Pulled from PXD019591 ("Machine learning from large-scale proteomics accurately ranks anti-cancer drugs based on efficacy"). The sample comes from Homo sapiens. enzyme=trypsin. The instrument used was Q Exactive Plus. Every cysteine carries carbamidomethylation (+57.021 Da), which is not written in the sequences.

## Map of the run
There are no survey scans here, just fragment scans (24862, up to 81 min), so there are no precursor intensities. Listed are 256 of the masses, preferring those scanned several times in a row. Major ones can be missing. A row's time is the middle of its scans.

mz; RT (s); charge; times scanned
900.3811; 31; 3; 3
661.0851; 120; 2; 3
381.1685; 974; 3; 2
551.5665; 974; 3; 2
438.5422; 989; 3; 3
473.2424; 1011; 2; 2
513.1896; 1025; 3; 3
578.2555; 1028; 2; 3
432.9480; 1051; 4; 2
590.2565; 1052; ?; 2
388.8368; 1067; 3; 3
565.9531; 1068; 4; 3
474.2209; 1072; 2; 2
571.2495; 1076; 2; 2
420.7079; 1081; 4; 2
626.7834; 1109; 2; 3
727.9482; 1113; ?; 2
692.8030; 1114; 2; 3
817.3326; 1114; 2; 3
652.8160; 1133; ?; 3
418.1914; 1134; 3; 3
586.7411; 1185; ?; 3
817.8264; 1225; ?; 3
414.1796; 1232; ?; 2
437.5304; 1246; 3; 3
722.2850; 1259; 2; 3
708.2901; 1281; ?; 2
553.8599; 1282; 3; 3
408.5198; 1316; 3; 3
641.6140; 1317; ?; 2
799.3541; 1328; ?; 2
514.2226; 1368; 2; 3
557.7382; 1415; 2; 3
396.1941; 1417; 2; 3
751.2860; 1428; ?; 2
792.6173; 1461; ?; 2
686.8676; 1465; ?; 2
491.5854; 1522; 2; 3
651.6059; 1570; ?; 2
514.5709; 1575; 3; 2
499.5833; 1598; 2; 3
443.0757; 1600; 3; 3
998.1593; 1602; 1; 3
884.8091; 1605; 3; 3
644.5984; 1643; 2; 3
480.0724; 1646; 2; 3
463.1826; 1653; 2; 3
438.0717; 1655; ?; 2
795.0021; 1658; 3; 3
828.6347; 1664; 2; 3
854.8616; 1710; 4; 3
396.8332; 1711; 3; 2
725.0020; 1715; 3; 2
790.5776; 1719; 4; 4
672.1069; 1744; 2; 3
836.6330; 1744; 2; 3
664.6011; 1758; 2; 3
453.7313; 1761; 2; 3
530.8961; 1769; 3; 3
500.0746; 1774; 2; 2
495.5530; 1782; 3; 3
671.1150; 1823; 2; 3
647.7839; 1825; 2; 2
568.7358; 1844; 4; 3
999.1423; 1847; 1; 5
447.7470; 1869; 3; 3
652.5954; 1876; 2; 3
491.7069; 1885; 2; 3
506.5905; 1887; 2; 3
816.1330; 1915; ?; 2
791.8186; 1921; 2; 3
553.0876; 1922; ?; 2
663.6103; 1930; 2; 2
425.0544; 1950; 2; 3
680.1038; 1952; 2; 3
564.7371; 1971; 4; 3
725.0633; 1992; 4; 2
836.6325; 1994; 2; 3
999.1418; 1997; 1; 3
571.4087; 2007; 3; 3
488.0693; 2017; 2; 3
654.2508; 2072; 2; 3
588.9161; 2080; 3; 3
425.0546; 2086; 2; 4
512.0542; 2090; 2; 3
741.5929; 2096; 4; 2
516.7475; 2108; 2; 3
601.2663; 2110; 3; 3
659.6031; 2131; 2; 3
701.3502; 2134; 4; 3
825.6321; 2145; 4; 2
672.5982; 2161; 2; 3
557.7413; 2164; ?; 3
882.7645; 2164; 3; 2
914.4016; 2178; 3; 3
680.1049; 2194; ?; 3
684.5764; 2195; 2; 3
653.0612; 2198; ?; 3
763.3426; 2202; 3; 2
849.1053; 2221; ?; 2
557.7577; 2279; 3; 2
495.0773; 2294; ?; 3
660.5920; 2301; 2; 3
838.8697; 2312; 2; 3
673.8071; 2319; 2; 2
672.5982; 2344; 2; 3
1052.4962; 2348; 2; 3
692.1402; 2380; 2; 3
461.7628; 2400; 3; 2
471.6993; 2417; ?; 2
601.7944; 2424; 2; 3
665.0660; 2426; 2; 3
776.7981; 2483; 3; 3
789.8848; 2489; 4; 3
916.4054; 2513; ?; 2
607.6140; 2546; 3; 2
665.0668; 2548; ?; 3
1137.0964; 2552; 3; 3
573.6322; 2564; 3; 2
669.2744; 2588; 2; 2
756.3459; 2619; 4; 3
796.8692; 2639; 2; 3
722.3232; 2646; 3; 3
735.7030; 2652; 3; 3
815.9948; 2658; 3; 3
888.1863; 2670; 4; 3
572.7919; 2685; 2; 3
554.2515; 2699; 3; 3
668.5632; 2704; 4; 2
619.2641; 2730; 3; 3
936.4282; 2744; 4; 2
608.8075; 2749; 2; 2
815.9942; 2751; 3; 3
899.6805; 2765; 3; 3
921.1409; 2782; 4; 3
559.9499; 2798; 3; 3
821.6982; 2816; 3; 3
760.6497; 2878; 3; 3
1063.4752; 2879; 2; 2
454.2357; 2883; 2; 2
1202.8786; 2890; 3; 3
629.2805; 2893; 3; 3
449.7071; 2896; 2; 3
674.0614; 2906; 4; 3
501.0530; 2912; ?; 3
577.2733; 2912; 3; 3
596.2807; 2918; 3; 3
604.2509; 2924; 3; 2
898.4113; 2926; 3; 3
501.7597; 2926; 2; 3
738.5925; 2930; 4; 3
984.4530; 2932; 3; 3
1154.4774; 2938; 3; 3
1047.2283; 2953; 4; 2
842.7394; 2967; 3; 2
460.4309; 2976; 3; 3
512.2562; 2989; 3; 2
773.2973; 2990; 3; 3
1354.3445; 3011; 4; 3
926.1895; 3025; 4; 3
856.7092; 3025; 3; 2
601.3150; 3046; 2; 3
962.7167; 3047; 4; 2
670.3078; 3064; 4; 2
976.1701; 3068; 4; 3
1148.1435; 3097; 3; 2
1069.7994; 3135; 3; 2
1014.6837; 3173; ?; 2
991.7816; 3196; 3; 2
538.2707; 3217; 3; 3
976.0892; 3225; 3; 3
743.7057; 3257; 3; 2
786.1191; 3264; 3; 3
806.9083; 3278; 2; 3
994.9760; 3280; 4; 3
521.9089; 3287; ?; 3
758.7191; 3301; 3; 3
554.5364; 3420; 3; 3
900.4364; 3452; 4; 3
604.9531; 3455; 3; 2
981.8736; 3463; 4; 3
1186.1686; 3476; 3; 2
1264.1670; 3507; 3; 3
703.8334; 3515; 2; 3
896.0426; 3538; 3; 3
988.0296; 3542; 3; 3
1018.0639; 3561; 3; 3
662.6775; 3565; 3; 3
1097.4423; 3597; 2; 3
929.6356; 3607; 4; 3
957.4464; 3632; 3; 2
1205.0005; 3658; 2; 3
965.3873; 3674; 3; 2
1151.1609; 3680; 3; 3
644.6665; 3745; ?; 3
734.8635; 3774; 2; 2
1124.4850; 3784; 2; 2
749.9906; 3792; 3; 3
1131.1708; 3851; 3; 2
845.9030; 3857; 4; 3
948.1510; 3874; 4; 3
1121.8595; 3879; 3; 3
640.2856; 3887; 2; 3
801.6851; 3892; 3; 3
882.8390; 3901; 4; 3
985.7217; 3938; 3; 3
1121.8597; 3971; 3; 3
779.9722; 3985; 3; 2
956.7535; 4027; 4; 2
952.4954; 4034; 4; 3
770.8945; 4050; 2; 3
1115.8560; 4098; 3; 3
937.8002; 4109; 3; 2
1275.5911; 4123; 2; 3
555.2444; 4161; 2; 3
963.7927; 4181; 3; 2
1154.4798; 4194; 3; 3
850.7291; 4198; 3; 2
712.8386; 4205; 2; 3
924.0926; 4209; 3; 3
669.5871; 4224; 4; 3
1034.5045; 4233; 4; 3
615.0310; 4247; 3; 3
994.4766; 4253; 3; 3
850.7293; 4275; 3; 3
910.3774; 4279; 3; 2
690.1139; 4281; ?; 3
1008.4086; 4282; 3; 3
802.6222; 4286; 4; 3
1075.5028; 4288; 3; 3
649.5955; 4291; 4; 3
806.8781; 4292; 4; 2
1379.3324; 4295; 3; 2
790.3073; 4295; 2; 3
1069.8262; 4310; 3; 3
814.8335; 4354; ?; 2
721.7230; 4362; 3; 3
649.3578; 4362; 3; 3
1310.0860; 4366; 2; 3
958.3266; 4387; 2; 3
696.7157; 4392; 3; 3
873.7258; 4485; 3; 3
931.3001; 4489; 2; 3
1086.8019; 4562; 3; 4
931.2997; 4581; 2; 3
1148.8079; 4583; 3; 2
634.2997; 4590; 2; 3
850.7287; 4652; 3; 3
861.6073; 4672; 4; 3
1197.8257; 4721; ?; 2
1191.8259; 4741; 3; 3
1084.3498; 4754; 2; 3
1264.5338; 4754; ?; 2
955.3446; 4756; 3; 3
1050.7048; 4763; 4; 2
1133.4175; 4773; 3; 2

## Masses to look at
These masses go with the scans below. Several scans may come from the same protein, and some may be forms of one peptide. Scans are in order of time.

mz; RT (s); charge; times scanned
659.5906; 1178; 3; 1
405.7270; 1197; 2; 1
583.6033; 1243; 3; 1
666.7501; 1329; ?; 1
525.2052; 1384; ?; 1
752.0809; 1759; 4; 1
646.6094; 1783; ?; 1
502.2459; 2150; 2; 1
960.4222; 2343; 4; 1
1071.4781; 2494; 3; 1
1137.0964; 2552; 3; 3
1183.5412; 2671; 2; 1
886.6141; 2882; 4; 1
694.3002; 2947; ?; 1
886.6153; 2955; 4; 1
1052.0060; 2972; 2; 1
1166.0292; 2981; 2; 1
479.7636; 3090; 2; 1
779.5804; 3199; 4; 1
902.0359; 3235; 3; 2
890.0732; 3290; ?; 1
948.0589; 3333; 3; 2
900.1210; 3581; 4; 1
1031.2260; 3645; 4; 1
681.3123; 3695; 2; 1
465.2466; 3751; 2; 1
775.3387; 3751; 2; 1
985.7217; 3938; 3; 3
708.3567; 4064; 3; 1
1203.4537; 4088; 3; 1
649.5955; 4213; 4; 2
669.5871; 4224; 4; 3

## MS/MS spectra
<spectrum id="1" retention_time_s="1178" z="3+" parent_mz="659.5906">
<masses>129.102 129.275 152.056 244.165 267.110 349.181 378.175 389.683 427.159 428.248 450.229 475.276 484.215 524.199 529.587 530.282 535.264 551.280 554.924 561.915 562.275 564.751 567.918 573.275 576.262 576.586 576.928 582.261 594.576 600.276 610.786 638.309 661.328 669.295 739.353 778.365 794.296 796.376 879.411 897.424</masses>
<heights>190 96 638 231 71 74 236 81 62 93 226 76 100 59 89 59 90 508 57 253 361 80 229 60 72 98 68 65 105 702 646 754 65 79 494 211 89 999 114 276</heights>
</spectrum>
Assignment: S[Phospho]RTGSESS[Phospho]QTGTSTTSSR
Est. probability: 20%
Competing matches: SRTGS[Phospho]ESS[Phospho]QTGTSTTSSR, 15%; S[Phospho]RTGSES[Phospho]SQTGTSTTSSR, 15%; SRTGS[Phospho]ES[Phospho]SQTGTSTTSSR, 15%
Explained peaks, assuming the first: 349.181 y_3; 450.229 y_4; 551.280 y_5; 638.309 y_6; 739.353 y_7; 796.376 y_8; 897.424 y_9; 778.365 y_8-H2O; 389.683 y_8-H2O++; 879.411 y_9-H2O; 600.276 b_6-H3PO4

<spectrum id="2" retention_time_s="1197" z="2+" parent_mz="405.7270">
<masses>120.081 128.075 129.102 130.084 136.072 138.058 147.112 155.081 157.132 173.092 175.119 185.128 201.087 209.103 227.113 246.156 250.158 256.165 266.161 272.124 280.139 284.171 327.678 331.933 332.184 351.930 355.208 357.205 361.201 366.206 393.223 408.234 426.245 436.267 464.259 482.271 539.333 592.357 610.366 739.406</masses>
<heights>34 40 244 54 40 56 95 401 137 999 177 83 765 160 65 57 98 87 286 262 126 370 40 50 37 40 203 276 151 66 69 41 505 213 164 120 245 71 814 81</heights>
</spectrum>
Assignment: AEAVGVHK
Est. probability: 99%
Explained peaks: 147.112 y_1; 284.171 y_2; 539.333 y_5; 610.366 y_6; 739.406 y_7; 201.087 b_2; 272.124 b_3; 129.102 y_1-H2O; 130.084 y_1-NH3; 266.161 y_2-H2O; 361.201 y_7-H2O++; 173.092 a_2; 256.165 int(VGV); 393.223 int(VGVH)

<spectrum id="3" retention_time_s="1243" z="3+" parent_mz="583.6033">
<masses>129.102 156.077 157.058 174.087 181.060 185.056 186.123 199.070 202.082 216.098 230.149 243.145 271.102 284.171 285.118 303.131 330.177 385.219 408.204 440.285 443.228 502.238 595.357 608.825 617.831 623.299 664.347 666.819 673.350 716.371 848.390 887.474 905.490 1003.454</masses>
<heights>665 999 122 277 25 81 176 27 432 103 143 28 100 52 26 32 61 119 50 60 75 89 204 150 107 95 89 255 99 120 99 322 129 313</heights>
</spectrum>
Assignment: NSSQSGGKPGSS[Phospho]PITKH
Est. probability: 85%
Competing matches: NSSQSGGKPGS[Phospho]SPITKH, 15%
Explained peaks, assuming the first: 156.077 y_1; 284.171 y_2; 385.219 y_3; 595.357 y_5; 1003.454 y_9; 502.238 y_9++; 623.299 y_12++; 666.819 y_13++; 202.082 b_2; 905.490 y_9-H3PO4; 617.831 y_13-H3PO4++; 185.056 b_2-NH3; 271.102 b_3-H2O; 174.087 a_2; 186.123 int(GK); 216.098 int(SQ); 230.149 int(TK); 243.145 int(GGK); 285.118 int(SSQ-H2O); 303.131 int(SSQ); 330.177 int(SGGK); 440.285 int(PITK)

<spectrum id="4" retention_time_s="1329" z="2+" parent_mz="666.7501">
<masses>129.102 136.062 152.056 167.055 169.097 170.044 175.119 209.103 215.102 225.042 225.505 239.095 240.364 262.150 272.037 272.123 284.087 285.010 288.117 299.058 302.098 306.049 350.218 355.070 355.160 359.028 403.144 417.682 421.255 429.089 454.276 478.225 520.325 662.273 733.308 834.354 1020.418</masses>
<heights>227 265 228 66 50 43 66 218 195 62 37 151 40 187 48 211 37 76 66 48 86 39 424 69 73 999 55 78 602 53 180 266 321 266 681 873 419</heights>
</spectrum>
Assignment: VDGETAS[Phospho]DSESR
Est. probability: 98%
Explained peaks: 175.119 y_1; 262.150 y_2; 478.225 y_4; 215.102 b_2; 272.123 b_3; 662.273 y_6-H3PO4; 733.308 y_7-H3PO4; 834.354 y_8-H3PO4; 417.682 y_8-H3PO4++; 1020.418 y_10-H3PO4; 284.087 int(DGE-H2O); 288.117 int(GET); 302.098 int(DGE); 403.144 int(DGET)

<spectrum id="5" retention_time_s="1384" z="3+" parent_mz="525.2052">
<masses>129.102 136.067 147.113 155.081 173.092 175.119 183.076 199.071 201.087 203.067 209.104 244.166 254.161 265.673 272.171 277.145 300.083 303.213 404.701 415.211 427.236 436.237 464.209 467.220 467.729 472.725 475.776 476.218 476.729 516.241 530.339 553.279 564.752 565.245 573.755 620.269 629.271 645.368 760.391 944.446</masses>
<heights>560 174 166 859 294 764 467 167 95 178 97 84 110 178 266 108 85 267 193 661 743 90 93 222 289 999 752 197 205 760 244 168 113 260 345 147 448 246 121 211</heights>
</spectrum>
Assignment: EAEDSDS[Phospho]DDNIKR
Est. probability: 99%
Explained peaks: 175.119 y_1; 303.213 y_2; 530.339 y_4; 265.673 y_4++; 645.368 y_5; 760.391 y_6; 201.087 b_2; 415.211 y_7-H3PO4++; 944.446 y_8-H3PO4; 472.725 y_8-H3PO4++; 516.241 y_9-H3PO4++; 573.755 y_10-H3PO4++; 183.076 b_2-H2O; 173.092 a_2; 203.067 int(DS)

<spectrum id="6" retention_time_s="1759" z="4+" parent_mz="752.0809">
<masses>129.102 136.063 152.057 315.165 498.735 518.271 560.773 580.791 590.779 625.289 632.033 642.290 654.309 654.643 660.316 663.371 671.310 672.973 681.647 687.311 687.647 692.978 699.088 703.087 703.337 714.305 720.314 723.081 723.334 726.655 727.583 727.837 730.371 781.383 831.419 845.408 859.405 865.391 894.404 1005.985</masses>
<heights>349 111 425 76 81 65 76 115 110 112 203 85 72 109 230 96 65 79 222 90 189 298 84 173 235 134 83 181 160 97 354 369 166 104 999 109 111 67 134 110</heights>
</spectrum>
Assignment: KADTEGKS[Phospho]PSHSSSNRPFT[Phospho]PPTSTGGSK
Est. probability: 40%
Competing matches: KADTEGKS[Phospho]PSHSSS[Phospho]NRPFTPPTSTGGSK, 20%; KADTEGKS[Phospho]PSHSS[Phospho]SNRPFTPPTSTGGSK, 15%; KADTEGKS[Phospho]PSHS[Phospho]SSNRPFTPPTSTGGSK, 10%
Explained peaks, assuming the first: 831.419 y_9; 894.404 y_17++; 642.290 y_18+++; 315.165 b_3; 730.371 b_7; 129.102 y_1-H2O; 845.408 y_17-H3PO4++; 1005.985 y_20-H3PO4++; 560.773 b_11-H3PO4++; 727.583 precursor-H3PO4++++; 727.837 precursor-H3PO4++++ isotope

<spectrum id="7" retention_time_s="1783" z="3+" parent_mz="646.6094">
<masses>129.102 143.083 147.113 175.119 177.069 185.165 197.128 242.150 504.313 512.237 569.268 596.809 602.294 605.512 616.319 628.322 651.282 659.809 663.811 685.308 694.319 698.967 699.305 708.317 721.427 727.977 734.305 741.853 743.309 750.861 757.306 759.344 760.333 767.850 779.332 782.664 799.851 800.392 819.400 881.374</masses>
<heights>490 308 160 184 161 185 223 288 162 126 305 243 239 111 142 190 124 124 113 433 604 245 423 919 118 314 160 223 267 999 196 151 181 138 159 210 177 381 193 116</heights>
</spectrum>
Assignment: AAVLS[Phospho]DS[Phospho]EDEEKASAKK
Est. probability: 85%
Competing matches: AAVLS[Phospho]DSEDEEKAS[Phospho]AKK, 5%
Explained peaks, assuming the first: 147.113 y_1; 504.313 y_5; 651.282 y_11++; 143.083 b_2; 242.150 b_3; 129.102 y_1-H2O; 602.294 y_11-H3PO4++; 659.809 y_12-H3PO4++; 743.309 y_13-H3PO4++; 799.851 y_14-H3PO4++

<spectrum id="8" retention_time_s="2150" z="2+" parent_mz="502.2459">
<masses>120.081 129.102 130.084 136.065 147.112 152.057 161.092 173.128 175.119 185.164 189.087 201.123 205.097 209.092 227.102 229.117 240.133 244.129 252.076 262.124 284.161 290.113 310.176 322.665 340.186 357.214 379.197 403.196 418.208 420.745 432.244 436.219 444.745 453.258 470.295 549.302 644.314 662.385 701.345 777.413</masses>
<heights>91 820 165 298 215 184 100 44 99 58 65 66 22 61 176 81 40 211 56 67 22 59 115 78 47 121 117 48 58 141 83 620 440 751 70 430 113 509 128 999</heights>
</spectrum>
Assignment: KDIIGS[Phospho]YK
Est. probability: 99%
Explained peaks: 147.112 y_1; 310.176 y_2; 244.129 b_2; 357.214 b_3; 470.295 b_4; 129.102 y_1-H2O; 130.084 y_1-NH3; 379.197 y_3-H3PO4; 436.219 y_4-H3PO4; 549.302 y_5-H3PO4; 662.385 y_6-H3PO4; 777.413 y_7-H3PO4; 227.102 b_2-NH3; 340.186 b_3-NH3; 453.258 precursor-H3PO4++; 201.123 int(DI-CO); 229.117 int(DI)

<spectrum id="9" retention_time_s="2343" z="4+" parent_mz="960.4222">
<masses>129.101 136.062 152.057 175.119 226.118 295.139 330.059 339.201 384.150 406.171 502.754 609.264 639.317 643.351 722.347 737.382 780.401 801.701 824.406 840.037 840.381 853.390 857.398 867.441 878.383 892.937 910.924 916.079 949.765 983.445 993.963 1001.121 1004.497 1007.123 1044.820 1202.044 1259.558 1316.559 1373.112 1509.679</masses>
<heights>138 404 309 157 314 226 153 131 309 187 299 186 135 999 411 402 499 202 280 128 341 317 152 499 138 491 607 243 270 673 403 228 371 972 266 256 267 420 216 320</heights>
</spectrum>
Assignment: ADQS[Phospho]PQIATTLDDCQQSDHSSPVSSVHSHPGQSVR
Est. probability: 98%
Explained peaks: 175.119 y_1; 643.351 y_6; 780.401 y_7; 867.441 y_8; 1004.497 y_9; 502.754 y_9++; 639.317 y_12++; 737.382 y_14++; 824.406 y_16++; 892.937 y_17++; 993.963 y_19++; 1202.044 y_22++; 801.701 y_22+++; 1259.558 y_23++; 840.037 y_23+++; 878.383 y_24+++; 916.079 y_25+++; 949.765 y_26+++; 983.445 y_27+++; 1007.123 y_28+++; 1044.820 y_29+++; 384.150 b_4-H3PO4; 609.264 b_6-H3PO4; 722.347 b_7-H3PO4; 226.118 int(PQ); 339.201 int(PQI)

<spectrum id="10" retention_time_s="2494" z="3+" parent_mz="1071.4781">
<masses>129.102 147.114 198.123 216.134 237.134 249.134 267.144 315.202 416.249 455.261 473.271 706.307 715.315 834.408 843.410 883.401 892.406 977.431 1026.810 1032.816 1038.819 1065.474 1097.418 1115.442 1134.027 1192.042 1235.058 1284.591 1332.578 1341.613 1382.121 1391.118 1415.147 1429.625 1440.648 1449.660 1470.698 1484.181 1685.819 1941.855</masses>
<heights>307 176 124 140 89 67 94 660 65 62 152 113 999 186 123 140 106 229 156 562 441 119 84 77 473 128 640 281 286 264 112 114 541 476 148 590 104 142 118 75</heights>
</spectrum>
Assignment: KSSFNVS[Phospho]DVARPEAAGSPPEEGGCTEGTPAK
Est. probability: 35%
Competing matches: KSS[Phospho]FNVSDVARPEAAGSPPEEGGCTEGTPAK, 35%; KS[Phospho]SFNVSDVARPEAAGSPPEEGGCTEGTPAK, 15%
Explained peaks, assuming the first: 147.114 y_1; 315.202 y_3; 416.249 y_4; 473.271 y_5; 977.431 y_10; 1332.578 y_13; 1429.625 y_14; 715.315 y_14++; 1941.855 y_20; 1192.042 y_24++; 216.134 b_2; 892.406 b_17++; 129.102 y_1-H2O; 455.261 y_5-H2O; 706.307 y_14-H2O++; 198.123 b_2-H2O; 1685.819 b_17-H3PO4; 843.410 b_17-H3PO4++; 883.401 b_17-H2O++; 1038.819 precursor-H3PO4+++; 1065.474 precursor-H2O+++

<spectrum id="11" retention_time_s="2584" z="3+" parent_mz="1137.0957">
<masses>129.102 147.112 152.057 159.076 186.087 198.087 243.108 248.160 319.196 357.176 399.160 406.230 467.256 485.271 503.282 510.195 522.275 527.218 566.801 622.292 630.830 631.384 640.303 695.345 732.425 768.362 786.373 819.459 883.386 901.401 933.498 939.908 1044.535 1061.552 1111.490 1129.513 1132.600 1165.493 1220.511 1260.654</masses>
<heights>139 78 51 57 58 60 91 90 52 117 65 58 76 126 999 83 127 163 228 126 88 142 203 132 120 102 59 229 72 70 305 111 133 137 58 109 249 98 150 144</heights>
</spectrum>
Assignment: GTGSGGQLQDLDCS[Phospho]S[Phospho]S[Phospho]DDEGAAQNSTKPSATK
Est. probability: 75%
Competing matches: GTGS[Phospho]GGQLQDLDCS[Phospho]SS[Phospho]DDEGAAQNSTKPSATK, 5%; GTGS[Phospho]GGQLQDLDCSS[Phospho]S[Phospho]DDEGAAQNSTKPSATK, 5%; GTGS[Phospho]GGQLQDLDCS[Phospho]S[Phospho]SDDEGAAQNSTKPSATK, 5%
Explained peaks, assuming the first: 147.112 y_1; 248.160 y_2; 319.196 y_3; 406.230 y_4; 503.282 y_5; 732.425 y_7; 819.459 y_8; 933.498 y_9; 467.256 y_9++; 1061.552 y_10; 1132.600 y_11; 566.801 y_11++; 1260.654 y_13; 630.830 y_13++; 695.345 y_14++; 159.076 b_2; 786.373 b_9; 901.401 b_10; 1129.513 b_12; 129.102 y_1-H2O; 485.271 y_5-H2O; 1044.535 y_10-NH3; 522.275 y_10-H2O++; 198.087 b_3-H2O; 399.160 b_6-H2O; 527.218 b_7-H2O; 640.303 b_8-H2O; 768.362 b_9-H2O; 883.386 b_10-H2O; 1111.490 b_12-H2O; 186.087 int(GQ); 243.108 int(QN); 357.176 int(LQD)

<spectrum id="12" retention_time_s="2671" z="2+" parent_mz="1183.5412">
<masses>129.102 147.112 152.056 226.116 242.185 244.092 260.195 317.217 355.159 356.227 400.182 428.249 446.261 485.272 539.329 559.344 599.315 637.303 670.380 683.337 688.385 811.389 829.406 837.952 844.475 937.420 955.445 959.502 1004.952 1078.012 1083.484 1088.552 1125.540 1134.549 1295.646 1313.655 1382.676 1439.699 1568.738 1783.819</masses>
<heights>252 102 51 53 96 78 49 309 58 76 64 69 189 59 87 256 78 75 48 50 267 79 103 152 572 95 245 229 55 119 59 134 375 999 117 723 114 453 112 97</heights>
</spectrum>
Assignment: IKNENTEGS[Phospho]PQEDGVELEGLK
Est. probability: 99%
Explained peaks: 147.112 y_1; 260.195 y_2; 317.217 y_3; 446.261 y_4; 559.344 y_5; 688.385 y_6; 844.475 y_8; 959.502 y_9; 1088.552 y_10; 1313.655 y_12; 242.185 b_2; 356.227 b_3; 485.272 b_4; 599.315 b_5; 829.406 b_7; 129.102 y_1-H2O; 428.249 y_4-H2O; 670.380 y_6-H2O; 1295.646 y_12-H2O; 1382.676 y_13-H3PO4; 1439.699 y_14-H3PO4; 1568.738 y_15-H3PO4; 1783.819 y_17-H3PO4; 1078.012 y_20-H3PO4++; 683.337 b_6-NH3; 811.389 b_7-H2O; 955.445 b_9-H3PO4; 1004.952 b_19-H3PO4++; 1134.549 precursor-H3PO4++; 226.116 int(PQ); 244.092 int(NE); 355.159 int(PQE)

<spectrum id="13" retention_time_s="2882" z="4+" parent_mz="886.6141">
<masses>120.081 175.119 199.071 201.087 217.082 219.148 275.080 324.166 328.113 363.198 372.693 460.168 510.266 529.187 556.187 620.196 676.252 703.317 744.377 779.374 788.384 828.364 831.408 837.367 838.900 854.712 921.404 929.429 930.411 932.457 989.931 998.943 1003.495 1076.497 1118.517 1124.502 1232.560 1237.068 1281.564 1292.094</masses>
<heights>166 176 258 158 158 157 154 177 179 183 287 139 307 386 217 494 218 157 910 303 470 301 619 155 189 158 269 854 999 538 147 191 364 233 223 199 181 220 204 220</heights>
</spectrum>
Assignment: [Acetyl]-SSENCFVAENS[Phospho]SLHPESGQENDATSPHFSTR
Est. probability: 50%
Competing matches: [Acetyl]-SSENCFVAENSS[Phospho]LHPESGQENDATSPHFSTR, 35%; [Acetyl]-SSENCFVAENSSLHPES[Phospho]GQENDATSPHFSTR, 15%
Explained peaks, assuming the first: 175.119 y_1; 363.198 y_3; 510.266 y_4; 324.166 y_5++; 744.377 y_6; 372.693 y_6++; 831.408 y_7; 932.457 y_8; 1003.495 y_9; 1118.517 y_10; 1232.560 y_11; 930.411 y_17++; 998.943 y_18++; 217.082 b_2; 460.168 b_4; 620.196 b_5; 921.404 y_17-H2O++; 989.931 y_18-H2O++; 199.071 b_2-H2O; 328.113 b_3-H2O; 201.087 int(AE); 275.080 int(NC); 120.081 immonium F

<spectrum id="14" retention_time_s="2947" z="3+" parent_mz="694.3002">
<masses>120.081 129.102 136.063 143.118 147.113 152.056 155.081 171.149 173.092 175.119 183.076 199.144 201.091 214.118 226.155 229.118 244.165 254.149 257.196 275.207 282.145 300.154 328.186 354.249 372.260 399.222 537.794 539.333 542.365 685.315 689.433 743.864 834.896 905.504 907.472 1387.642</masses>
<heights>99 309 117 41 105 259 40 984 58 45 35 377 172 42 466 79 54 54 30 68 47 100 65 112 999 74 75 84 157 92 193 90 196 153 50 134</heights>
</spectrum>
Assignment: VVEAVNS[Phospho]DS[Phospho]DSEFGIPKK
Est. probability: 90%
Explained peaks: 147.113 y_1; 275.207 y_2; 372.260 y_3; 542.365 y_5; 689.433 y_6; 905.504 y_8; 199.144 b_2; 328.186 b_3; 399.222 b_4; 129.102 y_1-H2O; 257.196 y_2-H2O; 354.249 y_3-H2O; 171.149 a_2; 214.118 int(VN); 226.155 int(PK); 229.118 int(VE); 282.145 int(VEA-H2O); 300.154 int(VEA); 120.081 immonium F

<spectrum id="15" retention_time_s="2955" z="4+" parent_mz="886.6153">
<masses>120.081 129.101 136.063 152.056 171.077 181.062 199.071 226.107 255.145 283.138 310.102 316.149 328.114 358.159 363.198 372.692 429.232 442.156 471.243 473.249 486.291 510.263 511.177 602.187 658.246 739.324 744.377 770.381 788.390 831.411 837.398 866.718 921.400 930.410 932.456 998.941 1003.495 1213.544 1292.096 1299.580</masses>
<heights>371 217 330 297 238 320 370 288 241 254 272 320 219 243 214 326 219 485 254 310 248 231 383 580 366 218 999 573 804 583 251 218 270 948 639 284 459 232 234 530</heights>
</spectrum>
Assignment: [Acetyl]-SS[Phospho]ENCFVAENSSLHPESGQENDATSPHFSTR
Est. probability: 55%
Competing matches: [Acetyl]-S[Phospho]SENCFVAENSSLHPESGQENDATSPHFSTR, 35%
Explained peaks, assuming the first: 363.198 y_3; 510.263 y_4; 744.377 y_6; 372.692 y_6++; 831.411 y_7; 932.456 y_8; 1003.495 y_9; 930.410 y_17++; 998.941 y_18++; 1299.580 y_24++; 866.718 y_24+++; 921.400 y_17-H2O++; 199.071 b_2-H3PO4; 328.114 b_3-H3PO4; 442.156 b_4-H3PO4; 602.187 b_5-H3PO4; 120.081 immonium F

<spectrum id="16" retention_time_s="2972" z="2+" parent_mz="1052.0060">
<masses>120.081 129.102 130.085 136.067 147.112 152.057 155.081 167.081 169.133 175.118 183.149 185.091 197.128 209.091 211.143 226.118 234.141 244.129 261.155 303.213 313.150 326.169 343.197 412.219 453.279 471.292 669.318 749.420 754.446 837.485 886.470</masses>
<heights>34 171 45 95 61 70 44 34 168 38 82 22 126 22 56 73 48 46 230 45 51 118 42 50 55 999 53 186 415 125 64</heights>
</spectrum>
Assignment: SGAPVEGAGEEALT[Phospho]PSVPINK
Est. probability: 90%
Explained peaks: 147.112 y_1; 261.155 y_2; 471.292 y_4; 754.446 y_7; 313.150 b_4; 412.219 b_5; 669.318 b_8; 129.102 y_1-H2O; 130.085 y_1-NH3; 244.129 y_2-NH3; 453.279 y_4-H2O; 837.485 y_8-H3PO4; 167.081 int(PS-H2O); 169.133 int(PV-CO); 183.149 int(PI-CO); 185.091 int(PS); 197.128 int(PV); 211.143 int(PI); 226.118 int(GAP); 326.169 int(PVE)

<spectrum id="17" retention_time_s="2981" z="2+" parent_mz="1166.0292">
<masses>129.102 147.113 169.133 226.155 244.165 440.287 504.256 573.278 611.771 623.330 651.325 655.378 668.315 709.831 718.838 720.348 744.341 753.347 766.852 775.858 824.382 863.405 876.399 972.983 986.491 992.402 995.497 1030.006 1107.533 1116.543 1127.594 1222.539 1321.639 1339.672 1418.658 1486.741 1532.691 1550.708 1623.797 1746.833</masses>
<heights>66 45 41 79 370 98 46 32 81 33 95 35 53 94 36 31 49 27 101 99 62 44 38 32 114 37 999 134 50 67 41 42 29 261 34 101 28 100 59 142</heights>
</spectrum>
Assignment: SSS[Phospho]PPATHFPDETEITNPVPK
Est. probability: 85%
Competing matches: S[Phospho]SSPPATHFPDETEITNPVPK, 5%
Explained peaks, assuming the first: 147.113 y_1; 244.165 y_2; 440.287 y_4; 655.378 y_6; 1127.594 y_10; 1339.672 y_12; 1486.741 y_13; 1623.797 y_14; 995.497 y_18++; 129.102 y_1-H2O; 226.155 y_2-H2O; 986.491 y_18-H2O++; 1030.006 y_19-H3PO4++; 504.256 int(PPATH); 651.325 int(PPATHF)

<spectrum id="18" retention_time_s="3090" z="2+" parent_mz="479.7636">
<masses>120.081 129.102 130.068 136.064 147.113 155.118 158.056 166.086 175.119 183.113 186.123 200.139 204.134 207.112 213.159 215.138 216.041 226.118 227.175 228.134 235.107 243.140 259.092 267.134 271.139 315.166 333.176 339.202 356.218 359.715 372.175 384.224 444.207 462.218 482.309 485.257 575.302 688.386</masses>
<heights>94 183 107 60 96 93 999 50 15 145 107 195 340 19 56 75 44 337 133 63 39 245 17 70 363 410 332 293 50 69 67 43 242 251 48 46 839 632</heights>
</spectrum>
Assignment: [Carbamyl]-NIILEEGK
Est. probability: 90%
Explained peaks: 147.113 y_1; 204.134 y_2; 333.176 y_3; 462.218 y_4; 575.302 y_5; 688.386 y_6; 158.056 b_1; 271.139 b_2; 384.224 b_3; 129.102 y_1-H2O; 186.123 y_2-H2O; 315.166 y_3-H2O; 444.207 y_4-H2O; 227.175 int(II); 259.092 int(EE); 356.218 int(ILE); 372.175 int(LEE); 485.257 int(ILEE)

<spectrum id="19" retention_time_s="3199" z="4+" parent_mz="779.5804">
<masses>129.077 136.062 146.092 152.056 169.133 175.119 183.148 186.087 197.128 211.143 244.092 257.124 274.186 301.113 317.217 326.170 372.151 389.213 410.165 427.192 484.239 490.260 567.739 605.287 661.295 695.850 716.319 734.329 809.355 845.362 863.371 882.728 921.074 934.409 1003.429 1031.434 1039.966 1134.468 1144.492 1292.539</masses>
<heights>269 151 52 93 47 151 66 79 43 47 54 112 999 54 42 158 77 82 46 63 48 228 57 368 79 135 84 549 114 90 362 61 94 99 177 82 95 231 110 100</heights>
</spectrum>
Assignment: AGQDMGLEHGFEKPLDSAMS[Phospho]AEEDTDVR
Est. probability: 99%
Explained peaks: 175.119 y_1; 274.186 y_2; 389.213 y_3; 490.260 y_4; 605.287 y_5; 734.329 y_6; 863.371 y_7; 934.409 y_8; 257.124 b_3; 372.151 b_4; 716.319 y_6-H2O; 845.362 y_7-H2O; 1003.429 y_9-H3PO4; 1134.468 y_10-H3PO4; 567.739 y_10-H3PO4++; 1292.539 y_12-H3PO4; 809.355 y_15-H3PO4++; 1039.966 y_19-H3PO4++; 183.148 int(PL-CO); 186.087 int(GQ); 211.143 int(PL); 244.092 int(QD); 301.113 int(GQD); 326.170 int(PLD); 484.239 int(PLDSA)

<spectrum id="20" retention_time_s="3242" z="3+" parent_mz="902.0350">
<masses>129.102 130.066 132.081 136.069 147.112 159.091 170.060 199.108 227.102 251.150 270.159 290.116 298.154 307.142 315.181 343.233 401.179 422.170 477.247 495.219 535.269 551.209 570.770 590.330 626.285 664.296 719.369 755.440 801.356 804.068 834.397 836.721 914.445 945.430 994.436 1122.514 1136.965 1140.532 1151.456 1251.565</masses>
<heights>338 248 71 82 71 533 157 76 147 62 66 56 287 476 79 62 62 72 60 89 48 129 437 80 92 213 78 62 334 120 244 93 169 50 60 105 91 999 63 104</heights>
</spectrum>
Assignment: WKGYTS[Phospho]DDDTWEPEIHLEDCK
Est. probability: 50%
Competing matches: WKGYT[Phospho]SDDDTWEPEIHLEDCK, 25%; WKGYTSDDDT[Phospho]WEPEIHLEDCK, 25%
Explained peaks, assuming the first: 147.112 y_1; 307.142 y_2; 422.170 y_3; 551.209 y_4; 664.296 y_5; 801.356 y_6; 401.179 y_6++; 914.445 y_7; 1140.532 y_9; 570.770 y_9++; 315.181 b_2; 535.269 b_4; 129.102 y_1-H2O; 290.116 y_2-NH3; 1122.514 y_9-H2O; 1251.565 y_10-H2O; 626.285 y_10-H2O++; 298.154 b_2-NH3; 1151.456 b_10-H3PO4; 199.108 int(EP-CO); 227.102 int(EP); 251.150 int(IH); 477.247 int(PEIH); 495.219 int(HLED); 590.330 int(PEIHL); 719.369 int(PEIHLE); 159.091 immonium W

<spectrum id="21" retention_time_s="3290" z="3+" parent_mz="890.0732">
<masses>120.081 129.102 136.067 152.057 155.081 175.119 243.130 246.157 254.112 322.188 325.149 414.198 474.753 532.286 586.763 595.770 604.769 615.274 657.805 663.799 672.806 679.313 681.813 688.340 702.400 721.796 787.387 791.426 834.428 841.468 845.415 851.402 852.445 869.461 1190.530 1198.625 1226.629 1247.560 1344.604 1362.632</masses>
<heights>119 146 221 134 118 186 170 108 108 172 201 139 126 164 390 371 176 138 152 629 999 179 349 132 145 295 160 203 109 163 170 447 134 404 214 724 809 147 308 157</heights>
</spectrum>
Assignment: S[Phospho]PSAGDVHILTGFAKPM[Oxidation]DIYCHR
Est. probability: 40%
Competing matches: SPSAGDVHILTGFAKPM[Oxidation]DIY[Phospho]CHR, 10%; SPSAGDVHILT[Phospho]GFAKPM[Oxidation]DIYCHR, 5%
Explained peaks, assuming the first: 175.119 y_1; 1362.632 b_13; 681.813 b_13++; 1247.560 b_22++; 254.112 b_3-H3PO4; 325.149 b_4-H3PO4; 1344.604 b_13-H2O; 672.806 b_13-H2O++; 120.081 immonium F

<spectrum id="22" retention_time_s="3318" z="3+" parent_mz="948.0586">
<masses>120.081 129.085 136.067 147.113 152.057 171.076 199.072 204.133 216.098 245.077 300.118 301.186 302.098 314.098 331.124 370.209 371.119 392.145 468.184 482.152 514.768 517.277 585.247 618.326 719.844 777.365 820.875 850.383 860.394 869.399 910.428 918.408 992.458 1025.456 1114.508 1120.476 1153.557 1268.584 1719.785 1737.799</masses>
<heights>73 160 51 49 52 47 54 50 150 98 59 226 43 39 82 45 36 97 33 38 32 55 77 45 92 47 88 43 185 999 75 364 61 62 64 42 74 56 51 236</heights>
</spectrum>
Assignment: TNDGEDEFVPSDGLDKDEYTFS[Phospho]PGK
Est. probability: 99%
Explained peaks: 147.113 y_1; 204.133 y_2; 301.186 y_3; 468.184 y_4; 216.098 b_2; 331.124 b_3; 370.209 y_4-H3PO4; 517.277 y_5-H3PO4; 618.326 y_6-H3PO4; 910.428 y_8-H3PO4; 1025.456 y_9-H3PO4; 1153.557 y_10-H3PO4; 1268.584 y_11-H3PO4; 719.844 y_13-H3PO4++; 777.365 y_14-H3PO4++; 820.875 y_15-H3PO4++; 1737.799 y_16-H3PO4; 869.399 y_16-H3PO4++; 992.458 y_18-H3PO4++; 1114.508 y_20-H3PO4++; 199.072 b_2-NH3; 314.098 b_3-NH3; 371.119 b_4-NH3; 245.077 int(ED); 300.118 int(PSD); 302.098 int(DGE); 392.145 int(DEF); 585.247 int(PSDGLD); 120.081 immonium F

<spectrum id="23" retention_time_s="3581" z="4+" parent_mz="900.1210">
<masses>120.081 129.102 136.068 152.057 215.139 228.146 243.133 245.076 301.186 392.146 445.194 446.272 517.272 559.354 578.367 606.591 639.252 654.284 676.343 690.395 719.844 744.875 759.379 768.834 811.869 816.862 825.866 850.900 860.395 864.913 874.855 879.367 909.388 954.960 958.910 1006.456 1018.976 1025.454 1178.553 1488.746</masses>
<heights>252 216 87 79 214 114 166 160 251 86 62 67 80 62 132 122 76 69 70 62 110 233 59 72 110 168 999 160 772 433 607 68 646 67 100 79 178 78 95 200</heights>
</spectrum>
Assignment: VKAS[Phospho]PITNDGEDEFVPS[Phospho]DGLDKDEYTFS[Phospho]PGK
Est. probability: 85%
Explained peaks: 301.186 y_3; 879.367 y_7; 768.834 y_13++; 639.252 y_16+++; 676.343 b_6; 1006.456 b_9; 654.284 b_12++; 129.102 y_1-H2O; 517.272 y_5-H3PO4; 1025.454 y_9-H3PO4; 719.844 y_13-H3PO4++; 909.388 y_16-H3PO4++; 958.910 y_17-H3PO4++; 578.367 b_6-H3PO4; 759.379 b_7-H2O; 392.146 int(DEF); 120.081 immonium F

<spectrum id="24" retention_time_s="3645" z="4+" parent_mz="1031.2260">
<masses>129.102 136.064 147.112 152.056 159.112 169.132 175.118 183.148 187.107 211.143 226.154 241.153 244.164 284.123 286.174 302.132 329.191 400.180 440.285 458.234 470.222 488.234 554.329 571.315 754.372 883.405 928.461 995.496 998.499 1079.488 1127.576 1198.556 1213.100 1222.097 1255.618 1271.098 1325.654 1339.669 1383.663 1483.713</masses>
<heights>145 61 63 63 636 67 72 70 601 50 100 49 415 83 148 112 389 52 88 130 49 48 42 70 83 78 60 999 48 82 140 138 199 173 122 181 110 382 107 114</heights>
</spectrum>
Compared with scan 17, the neutral mass is about 1790.83 Da heavier. Shared peaks include scan 17's y_1, y_2, y_4, y_12 and y_18++.
Assignment: SVVSDLEADDVKGS[Phospho]VPLSSS[Phospho]PPATHFPDETEITNPVPK
Est. probability: 55%
Competing matches: SVVSDLEADDVKGS[Phospho]VPLS[Phospho]SSPPATHFPDETEITNPVPK, 15%; SVVSDLEADDVKGS[Phospho]VPLSS[Phospho]SPPATHFPDETEITNPVPK, 10%
Explained peaks, assuming the first: 147.112 y_1; 244.164 y_2; 440.285 y_4; 554.329 y_5; 1339.669 y_12; 995.496 y_18++; 1271.098 y_23++; 187.107 b_2; 286.174 b_3; 488.234 b_5; 129.102 y_1-H2O; 226.154 y_2-H2O; 1222.097 y_23-H3PO4++; 470.222 b_5-H2O; 1483.713 b_15-H3PO4; 159.112 a_2; 183.148 int(PL-CO); 211.143 int(PL); 284.123 int(VSD-H2O); 302.132 int(VSD)

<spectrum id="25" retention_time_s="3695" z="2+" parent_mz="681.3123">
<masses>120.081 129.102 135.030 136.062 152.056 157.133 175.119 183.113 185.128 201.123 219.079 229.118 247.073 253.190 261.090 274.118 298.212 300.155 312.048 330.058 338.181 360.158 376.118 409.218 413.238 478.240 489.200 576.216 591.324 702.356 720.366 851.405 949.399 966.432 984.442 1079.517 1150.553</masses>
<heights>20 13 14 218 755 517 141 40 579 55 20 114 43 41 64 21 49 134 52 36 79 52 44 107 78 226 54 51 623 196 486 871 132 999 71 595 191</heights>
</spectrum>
Assignment: LALDMEIS[Phospho]AYR
Est. probability: 99%
Explained peaks: 175.119 y_1; 338.181 y_2; 409.218 y_3; 576.216 y_4; 185.128 b_2; 298.212 b_3; 413.238 b_4; 478.240 y_4-H3PO4; 591.324 y_5-H3PO4; 720.366 y_6-H3PO4; 851.405 y_7-H3PO4; 966.432 y_8-H3PO4; 1079.517 y_9-H3PO4; 1150.553 y_10-H3PO4; 157.133 a_2; 201.123 int(LD-CO); 219.079 int(DM-CO); 229.118 int(LD); 247.073 int(DM); 261.090 int(ME); 300.155 int(ALD); 360.158 int(LDM); 376.118 int(DME); 489.200 int(LDME)

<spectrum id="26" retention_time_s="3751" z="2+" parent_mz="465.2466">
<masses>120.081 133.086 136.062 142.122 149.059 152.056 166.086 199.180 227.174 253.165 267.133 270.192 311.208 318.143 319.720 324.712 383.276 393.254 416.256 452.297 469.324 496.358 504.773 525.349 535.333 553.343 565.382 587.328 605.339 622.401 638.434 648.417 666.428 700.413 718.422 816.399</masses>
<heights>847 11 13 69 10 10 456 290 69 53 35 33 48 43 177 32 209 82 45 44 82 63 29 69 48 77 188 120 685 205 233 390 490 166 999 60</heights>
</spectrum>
Assignment: ILRLS[Phospho]TF
Est. probability: 98%
Explained peaks: 166.086 y_1; 267.133 y_2; 816.399 y_6; 227.174 b_2; 383.276 b_3; 496.358 b_4; 605.339 y_5-H3PO4; 718.422 y_6-H3PO4; 565.382 b_5-H3PO4; 666.428 b_6-H3PO4; 199.180 a_2; 416.256 precursor-H3PO4++; 270.192 int(LR); 120.081 immonium F

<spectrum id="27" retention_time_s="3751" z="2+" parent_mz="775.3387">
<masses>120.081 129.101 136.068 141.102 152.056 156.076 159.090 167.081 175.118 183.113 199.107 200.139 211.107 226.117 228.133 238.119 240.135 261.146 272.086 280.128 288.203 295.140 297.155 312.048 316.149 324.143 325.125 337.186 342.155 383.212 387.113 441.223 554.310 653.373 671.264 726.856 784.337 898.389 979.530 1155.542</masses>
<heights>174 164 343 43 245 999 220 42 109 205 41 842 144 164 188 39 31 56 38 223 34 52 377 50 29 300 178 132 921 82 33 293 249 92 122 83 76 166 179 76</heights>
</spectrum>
Assignment: NLS[Phospho]SDDANVLVWH
Est. probability: 98%
Explained peaks: 156.076 y_1; 342.155 y_2; 441.223 y_3; 554.310 y_4; 653.373 y_5; 1155.542 y_10; 228.133 b_2; 324.143 y_2-H2O; 211.107 b_2-NH3; 297.155 b_3-H3PO4; 898.389 b_9-H3PO4; 200.139 a_2; 159.090 immonium W

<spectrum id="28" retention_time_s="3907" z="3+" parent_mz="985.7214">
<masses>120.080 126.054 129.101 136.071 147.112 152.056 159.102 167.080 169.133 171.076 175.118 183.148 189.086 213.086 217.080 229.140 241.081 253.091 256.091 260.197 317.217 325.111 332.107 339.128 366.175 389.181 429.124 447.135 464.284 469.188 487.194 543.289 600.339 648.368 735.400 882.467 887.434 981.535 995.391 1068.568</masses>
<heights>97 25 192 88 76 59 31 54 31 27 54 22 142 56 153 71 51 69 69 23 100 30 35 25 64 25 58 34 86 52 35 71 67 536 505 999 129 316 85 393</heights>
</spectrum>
Assignment: SEDDSAKFDS[Phospho]NEEDS[Phospho]ASVFSPSFGLK
Est. probability: 85%
Competing matches: SEDDS[Phospho]AKFDS[Phospho]NEEDSASVFSPSFGLK, 5%; SEDDS[Phospho]AKFDSNEEDS[Phospho]ASVFSPSFGLK, 5%
Explained peaks, assuming the first: 147.112 y_1; 260.197 y_2; 317.217 y_3; 464.284 y_4; 648.368 y_6; 735.400 y_7; 882.467 y_8; 981.535 y_9; 1068.568 y_10; 217.080 b_2; 332.107 b_3; 447.135 b_4; 995.391 b_9; 129.101 y_1-H2O; 429.124 b_4-H2O; 189.086 a_2; 389.181 int(PSFG); 120.080 immonium F

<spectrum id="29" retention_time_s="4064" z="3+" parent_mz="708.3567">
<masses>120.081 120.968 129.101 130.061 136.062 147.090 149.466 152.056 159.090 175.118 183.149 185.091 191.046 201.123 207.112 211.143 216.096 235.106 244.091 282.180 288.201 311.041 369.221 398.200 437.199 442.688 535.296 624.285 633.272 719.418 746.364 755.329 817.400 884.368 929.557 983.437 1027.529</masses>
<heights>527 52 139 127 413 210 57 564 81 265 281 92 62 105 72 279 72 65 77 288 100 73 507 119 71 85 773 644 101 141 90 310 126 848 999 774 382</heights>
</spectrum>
Assignment: HAALCAMEVLPLALPS[Phospho]PPR
Est. probability: 99%
Explained peaks: 175.118 y_1; 369.221 y_3; 633.272 y_5; 746.364 y_6; 817.400 y_7; 1027.529 y_9; 624.285 b_6; 755.329 b_7; 884.368 b_8; 442.688 b_8++; 983.437 b_9; 535.296 y_5-H3PO4; 719.418 y_7-H3PO4; 929.557 y_9-H3PO4; 183.149 int(LP-CO); 211.143 int(LP); 282.180 int(PLA)

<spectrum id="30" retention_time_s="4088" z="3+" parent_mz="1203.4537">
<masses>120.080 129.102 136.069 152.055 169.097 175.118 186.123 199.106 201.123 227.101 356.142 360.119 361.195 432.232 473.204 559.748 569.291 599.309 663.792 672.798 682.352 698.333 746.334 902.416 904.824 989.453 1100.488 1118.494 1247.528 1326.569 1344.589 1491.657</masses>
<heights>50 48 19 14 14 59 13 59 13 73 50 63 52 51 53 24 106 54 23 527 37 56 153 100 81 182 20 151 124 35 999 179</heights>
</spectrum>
Assignment: GKGNIETS[Phospho]S[Phospho]EDEDDT[Phospho]ADLFPEESGFEHAWR
Est. probability: 30%
Competing matches: GKGNIET[Phospho]S[Phospho]S[Phospho]EDEDDTADLFPEESGFEHAWR, 25%; GKGNIET[Phospho]S[Phospho]SEDEDDT[Phospho]ADLFPEESGFEHAWR, 15%; GKGNIET[Phospho]SS[Phospho]EDEDDT[Phospho]ADLFPEESGFEHAWR, 10%
Explained peaks, assuming the first: 175.118 y_1; 361.195 y_2; 432.232 y_3; 569.291 y_4; 698.333 y_5; 902.416 y_7; 989.453 y_8; 1118.494 y_9; 559.748 y_9++; 1247.528 y_10; 1344.589 y_11; 672.798 y_11++; 1491.657 y_12; 746.334 y_12++; 186.123 b_2; 599.309 b_6; 1100.488 y_9-H2O; 1326.569 y_11-H2O; 663.792 y_11-H2O++; 169.097 b_2-NH3; 682.352 b_7-H2O; 199.106 int(PE-CO); 227.101 int(PE); 356.142 int(PEE); 120.080 immonium F

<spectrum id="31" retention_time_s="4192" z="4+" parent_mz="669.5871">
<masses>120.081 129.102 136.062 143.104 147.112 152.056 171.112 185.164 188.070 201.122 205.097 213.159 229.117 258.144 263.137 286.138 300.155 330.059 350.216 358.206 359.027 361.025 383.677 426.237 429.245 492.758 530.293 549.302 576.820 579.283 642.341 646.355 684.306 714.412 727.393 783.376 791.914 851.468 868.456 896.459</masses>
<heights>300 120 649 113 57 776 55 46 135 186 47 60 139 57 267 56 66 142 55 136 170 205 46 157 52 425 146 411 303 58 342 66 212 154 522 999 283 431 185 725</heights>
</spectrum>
Assignment: VIHDNFGIVEGLMTTVHAITAT[Phospho]QK
Est. probability: 90%
Competing matches: VIHDNFGIVEGLMTTVHAIT[Phospho]ATQK, 10%
Explained peaks, assuming the first: 147.112 y_1; 213.159 b_2; 350.216 b_3; 579.283 b_5; 783.376 b_7; 896.459 b_8; 129.102 y_1-H2O; 258.144 y_2-NH3; 358.206 y_3-H3PO4; 429.245 y_4-H3PO4; 530.293 y_5-H3PO4; 714.412 y_7-H3PO4; 851.468 y_8-H3PO4; 426.237 y_8-H3PO4++; 576.820 y_11-H3PO4++; 642.341 y_12-H3PO4++; 727.393 y_14-H3PO4++; 791.914 y_15-H3PO4++; 383.677 b_7-NH3++; 185.164 a_2; 171.112 int(GI); 201.122 int(TV); 205.097 int(FG); 229.117 int(VE); 286.138 int(VEG); 300.155 int(EGL); 120.081 immonium F

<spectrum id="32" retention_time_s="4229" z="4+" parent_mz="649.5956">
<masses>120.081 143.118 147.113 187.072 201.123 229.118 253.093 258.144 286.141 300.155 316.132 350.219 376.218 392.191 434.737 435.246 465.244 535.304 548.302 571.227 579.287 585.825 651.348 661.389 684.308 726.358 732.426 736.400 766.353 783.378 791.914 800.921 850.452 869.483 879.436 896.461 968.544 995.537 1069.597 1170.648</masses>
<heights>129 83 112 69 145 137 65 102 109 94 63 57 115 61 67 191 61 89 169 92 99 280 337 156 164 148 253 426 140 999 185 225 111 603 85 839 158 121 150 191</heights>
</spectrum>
Compared with scan 31, the neutral mass is about 79.97 Da lighter. The peaks in common include that scan's b_3, b_5, b_7, b_8 and y_1.
Assignment: VIHDNFGIVEGLMTTVHAITATQK
Est. probability: 99%
Explained peaks: 147.113 y_1; 376.218 y_3; 548.302 y_5; 661.389 y_6; 732.426 y_7; 869.483 y_8; 435.246 y_8++; 968.544 y_9; 1069.597 y_10; 535.304 y_10++; 1170.648 y_11; 585.825 y_11++; 651.348 y_12++; 736.400 y_14++; 800.921 y_15++; 850.452 y_16++; 350.219 b_3; 465.244 b_4; 579.287 b_5; 726.358 b_6; 783.378 b_7; 392.191 b_7++; 896.461 b_8; 995.537 b_9; 258.144 y_2-NH3; 791.914 y_15-H2O++; 766.353 b_7-NH3; 879.436 b_8-NH3; 187.072 int(EG); 201.123 int(TV); 229.118 int(VE); 253.093 int(HD); 286.141 int(VEG); 300.155 int(EGL); 120.081 immonium F

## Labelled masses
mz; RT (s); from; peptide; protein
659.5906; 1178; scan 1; S[Phospho]RTGSESS[Phospho]QTGTSTTSSR (only a guess); EIF4B, if the peptide is right
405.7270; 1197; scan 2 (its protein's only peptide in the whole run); AEAVGVHK; ELFN1 (rests on one peptide)
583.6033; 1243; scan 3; NSSQSGGKPGSS[Phospho]PITKH (site uncertain); MED1
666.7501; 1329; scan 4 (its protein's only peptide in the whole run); VDGETAS[Phospho]DSESR; CDS2 (rests on one peptide)
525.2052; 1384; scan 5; EAEDSDS[Phospho]DDNIKR; IWS1
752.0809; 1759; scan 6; KADTEGKS[Phospho]PSHSSSNRPFT[Phospho]PPTSTGGSK (site uncertain); MED1
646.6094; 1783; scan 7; AAVLS[Phospho]DS[Phospho]EDEEKASAKK (site uncertain); IWS1
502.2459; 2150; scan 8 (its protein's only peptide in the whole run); KDIIGS[Phospho]YK; TBC1D2B (rests on one peptide)
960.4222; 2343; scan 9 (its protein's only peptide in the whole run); ADQS[Phospho]PQIATTLDDCQQSDHSSPVSSVHSHPGQSVR; KAT6B (rests on one peptide)
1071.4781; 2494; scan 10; KSSFNVS[Phospho]DVARPEAAGSPPEEGGCTEGTPAK (site uncertain); ARHGAP45
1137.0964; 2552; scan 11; GTGSGGQLQDLDCS[Phospho]S[Phospho]S[Phospho]DDEGAAQNSTKPSATK (site uncertain); SRPRA
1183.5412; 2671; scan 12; IKNENTEGS[Phospho]PQEDGVELEGLK; TOP2A
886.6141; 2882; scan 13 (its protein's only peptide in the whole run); [Acetyl]-SSENCFVAENS[Phospho]SLHPESGQENDATSPHFSTR (site uncertain); CD69 (rests on one peptide)
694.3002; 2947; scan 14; VVEAVNS[Phospho]DS[Phospho]DSEFGIPKK; TOP2B
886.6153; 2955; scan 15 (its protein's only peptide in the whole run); [Acetyl]-SS[Phospho]ENCFVAENSSLHPESGQENDATSPHFSTR (site uncertain); CD69 (rests on one peptide)
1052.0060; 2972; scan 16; SGAPVEGAGEEALT[Phospho]PSVPINK; TOP2B
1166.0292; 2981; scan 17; SSS[Phospho]PPATHFPDETEITNPVPK (site uncertain); TOP2A
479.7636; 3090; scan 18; [Carbamyl]-NIILEEGK; CFL1
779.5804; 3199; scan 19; AGQDMGLEHGFEKPLDSAMS[Phospho]AEEDTDVR; MPHOSPH8
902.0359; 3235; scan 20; WKGYTS[Phospho]DDDTWEPEIHLEDCK (site uncertain); MPHOSPH8
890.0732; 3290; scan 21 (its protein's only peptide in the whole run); S[Phospho]PSAGDVHILTGFAKPM[Oxidation]DIYCHR (only a guess); INPP5F, if the peptide is right (rests on one peptide)
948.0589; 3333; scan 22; TNDGEDEFVPSDGLDKDEYTFS[Phospho]PGK; TOP2B
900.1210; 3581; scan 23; VKAS[Phospho]PITNDGEDEFVPS[Phospho]DGLDKDEYTFS[Phospho]PGK; TOP2B
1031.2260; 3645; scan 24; SVVSDLEADDVKGS[Phospho]VPLSSS[Phospho]PPATHFPDETEITNPVPK (uncertain); TOP2A, if the peptide is right
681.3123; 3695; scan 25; LALDMEIS[Phospho]AYR; LMNB1
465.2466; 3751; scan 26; ILRLS[Phospho]TF; STK10
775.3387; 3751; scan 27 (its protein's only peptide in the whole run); NLS[Phospho]SDDANVLVWH; UBE2L6 (rests on one peptide)
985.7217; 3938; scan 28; SEDDSAKFDS[Phospho]NEEDS[Phospho]ASVFSPSFGLK (site uncertain); TOP2B
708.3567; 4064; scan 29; HAALCAMEVLPLALPS[Phospho]PPR; ATAD2B
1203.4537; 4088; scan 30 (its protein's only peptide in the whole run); GKGNIETS[Phospho]S[Phospho]EDEDDT[Phospho]ADLFPEESGFEHAWR (site uncertain); ESF1 (rests on one peptide)
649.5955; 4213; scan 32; VIHDNFGIVEGLMTTVHAITATQK; GAPDH
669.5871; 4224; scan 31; VIHDNFGIVEGLMTTVHAITAT[Phospho]QK (site uncertain); GAPDH

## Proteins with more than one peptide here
- Scans 3 and 6: 2 peptides of Mediator of RNA polymerase II transcription subunit 1 (MED1, Q15648). These scans cover residues 1014-1041 and 1145-1161 of its 1581 residues.
- Scans 5 and 7: 2 peptides of Protein IWS1 homolog (IWS1, Q96ST2). These scans cover residues 394-410 and 507-519 of its 819 residues.
- Scans 12 and 17: 2 peptides of DNA topoisomerase 2-alpha (TOP2A, P11388). These scans cover residues 1239-1259 and 1391-1411 of its 1531 residues. Scan 24 may belong here too.
- Scans 14, 16, 22, 23 and 28: 5 peptides of DNA topoisomerase 2-beta (TOP2B, Q02880). These scans cover residues 1279-1299, 1397-1427, 1457-1482 and 1516-1533 of its 1626 residues.
- Scans 19 and 20: 2 peptides of M-phase phosphoprotein 8 (MPHOSPH8, Q99549). These scans cover residues 80-100 and 300-327 of its 860 residues.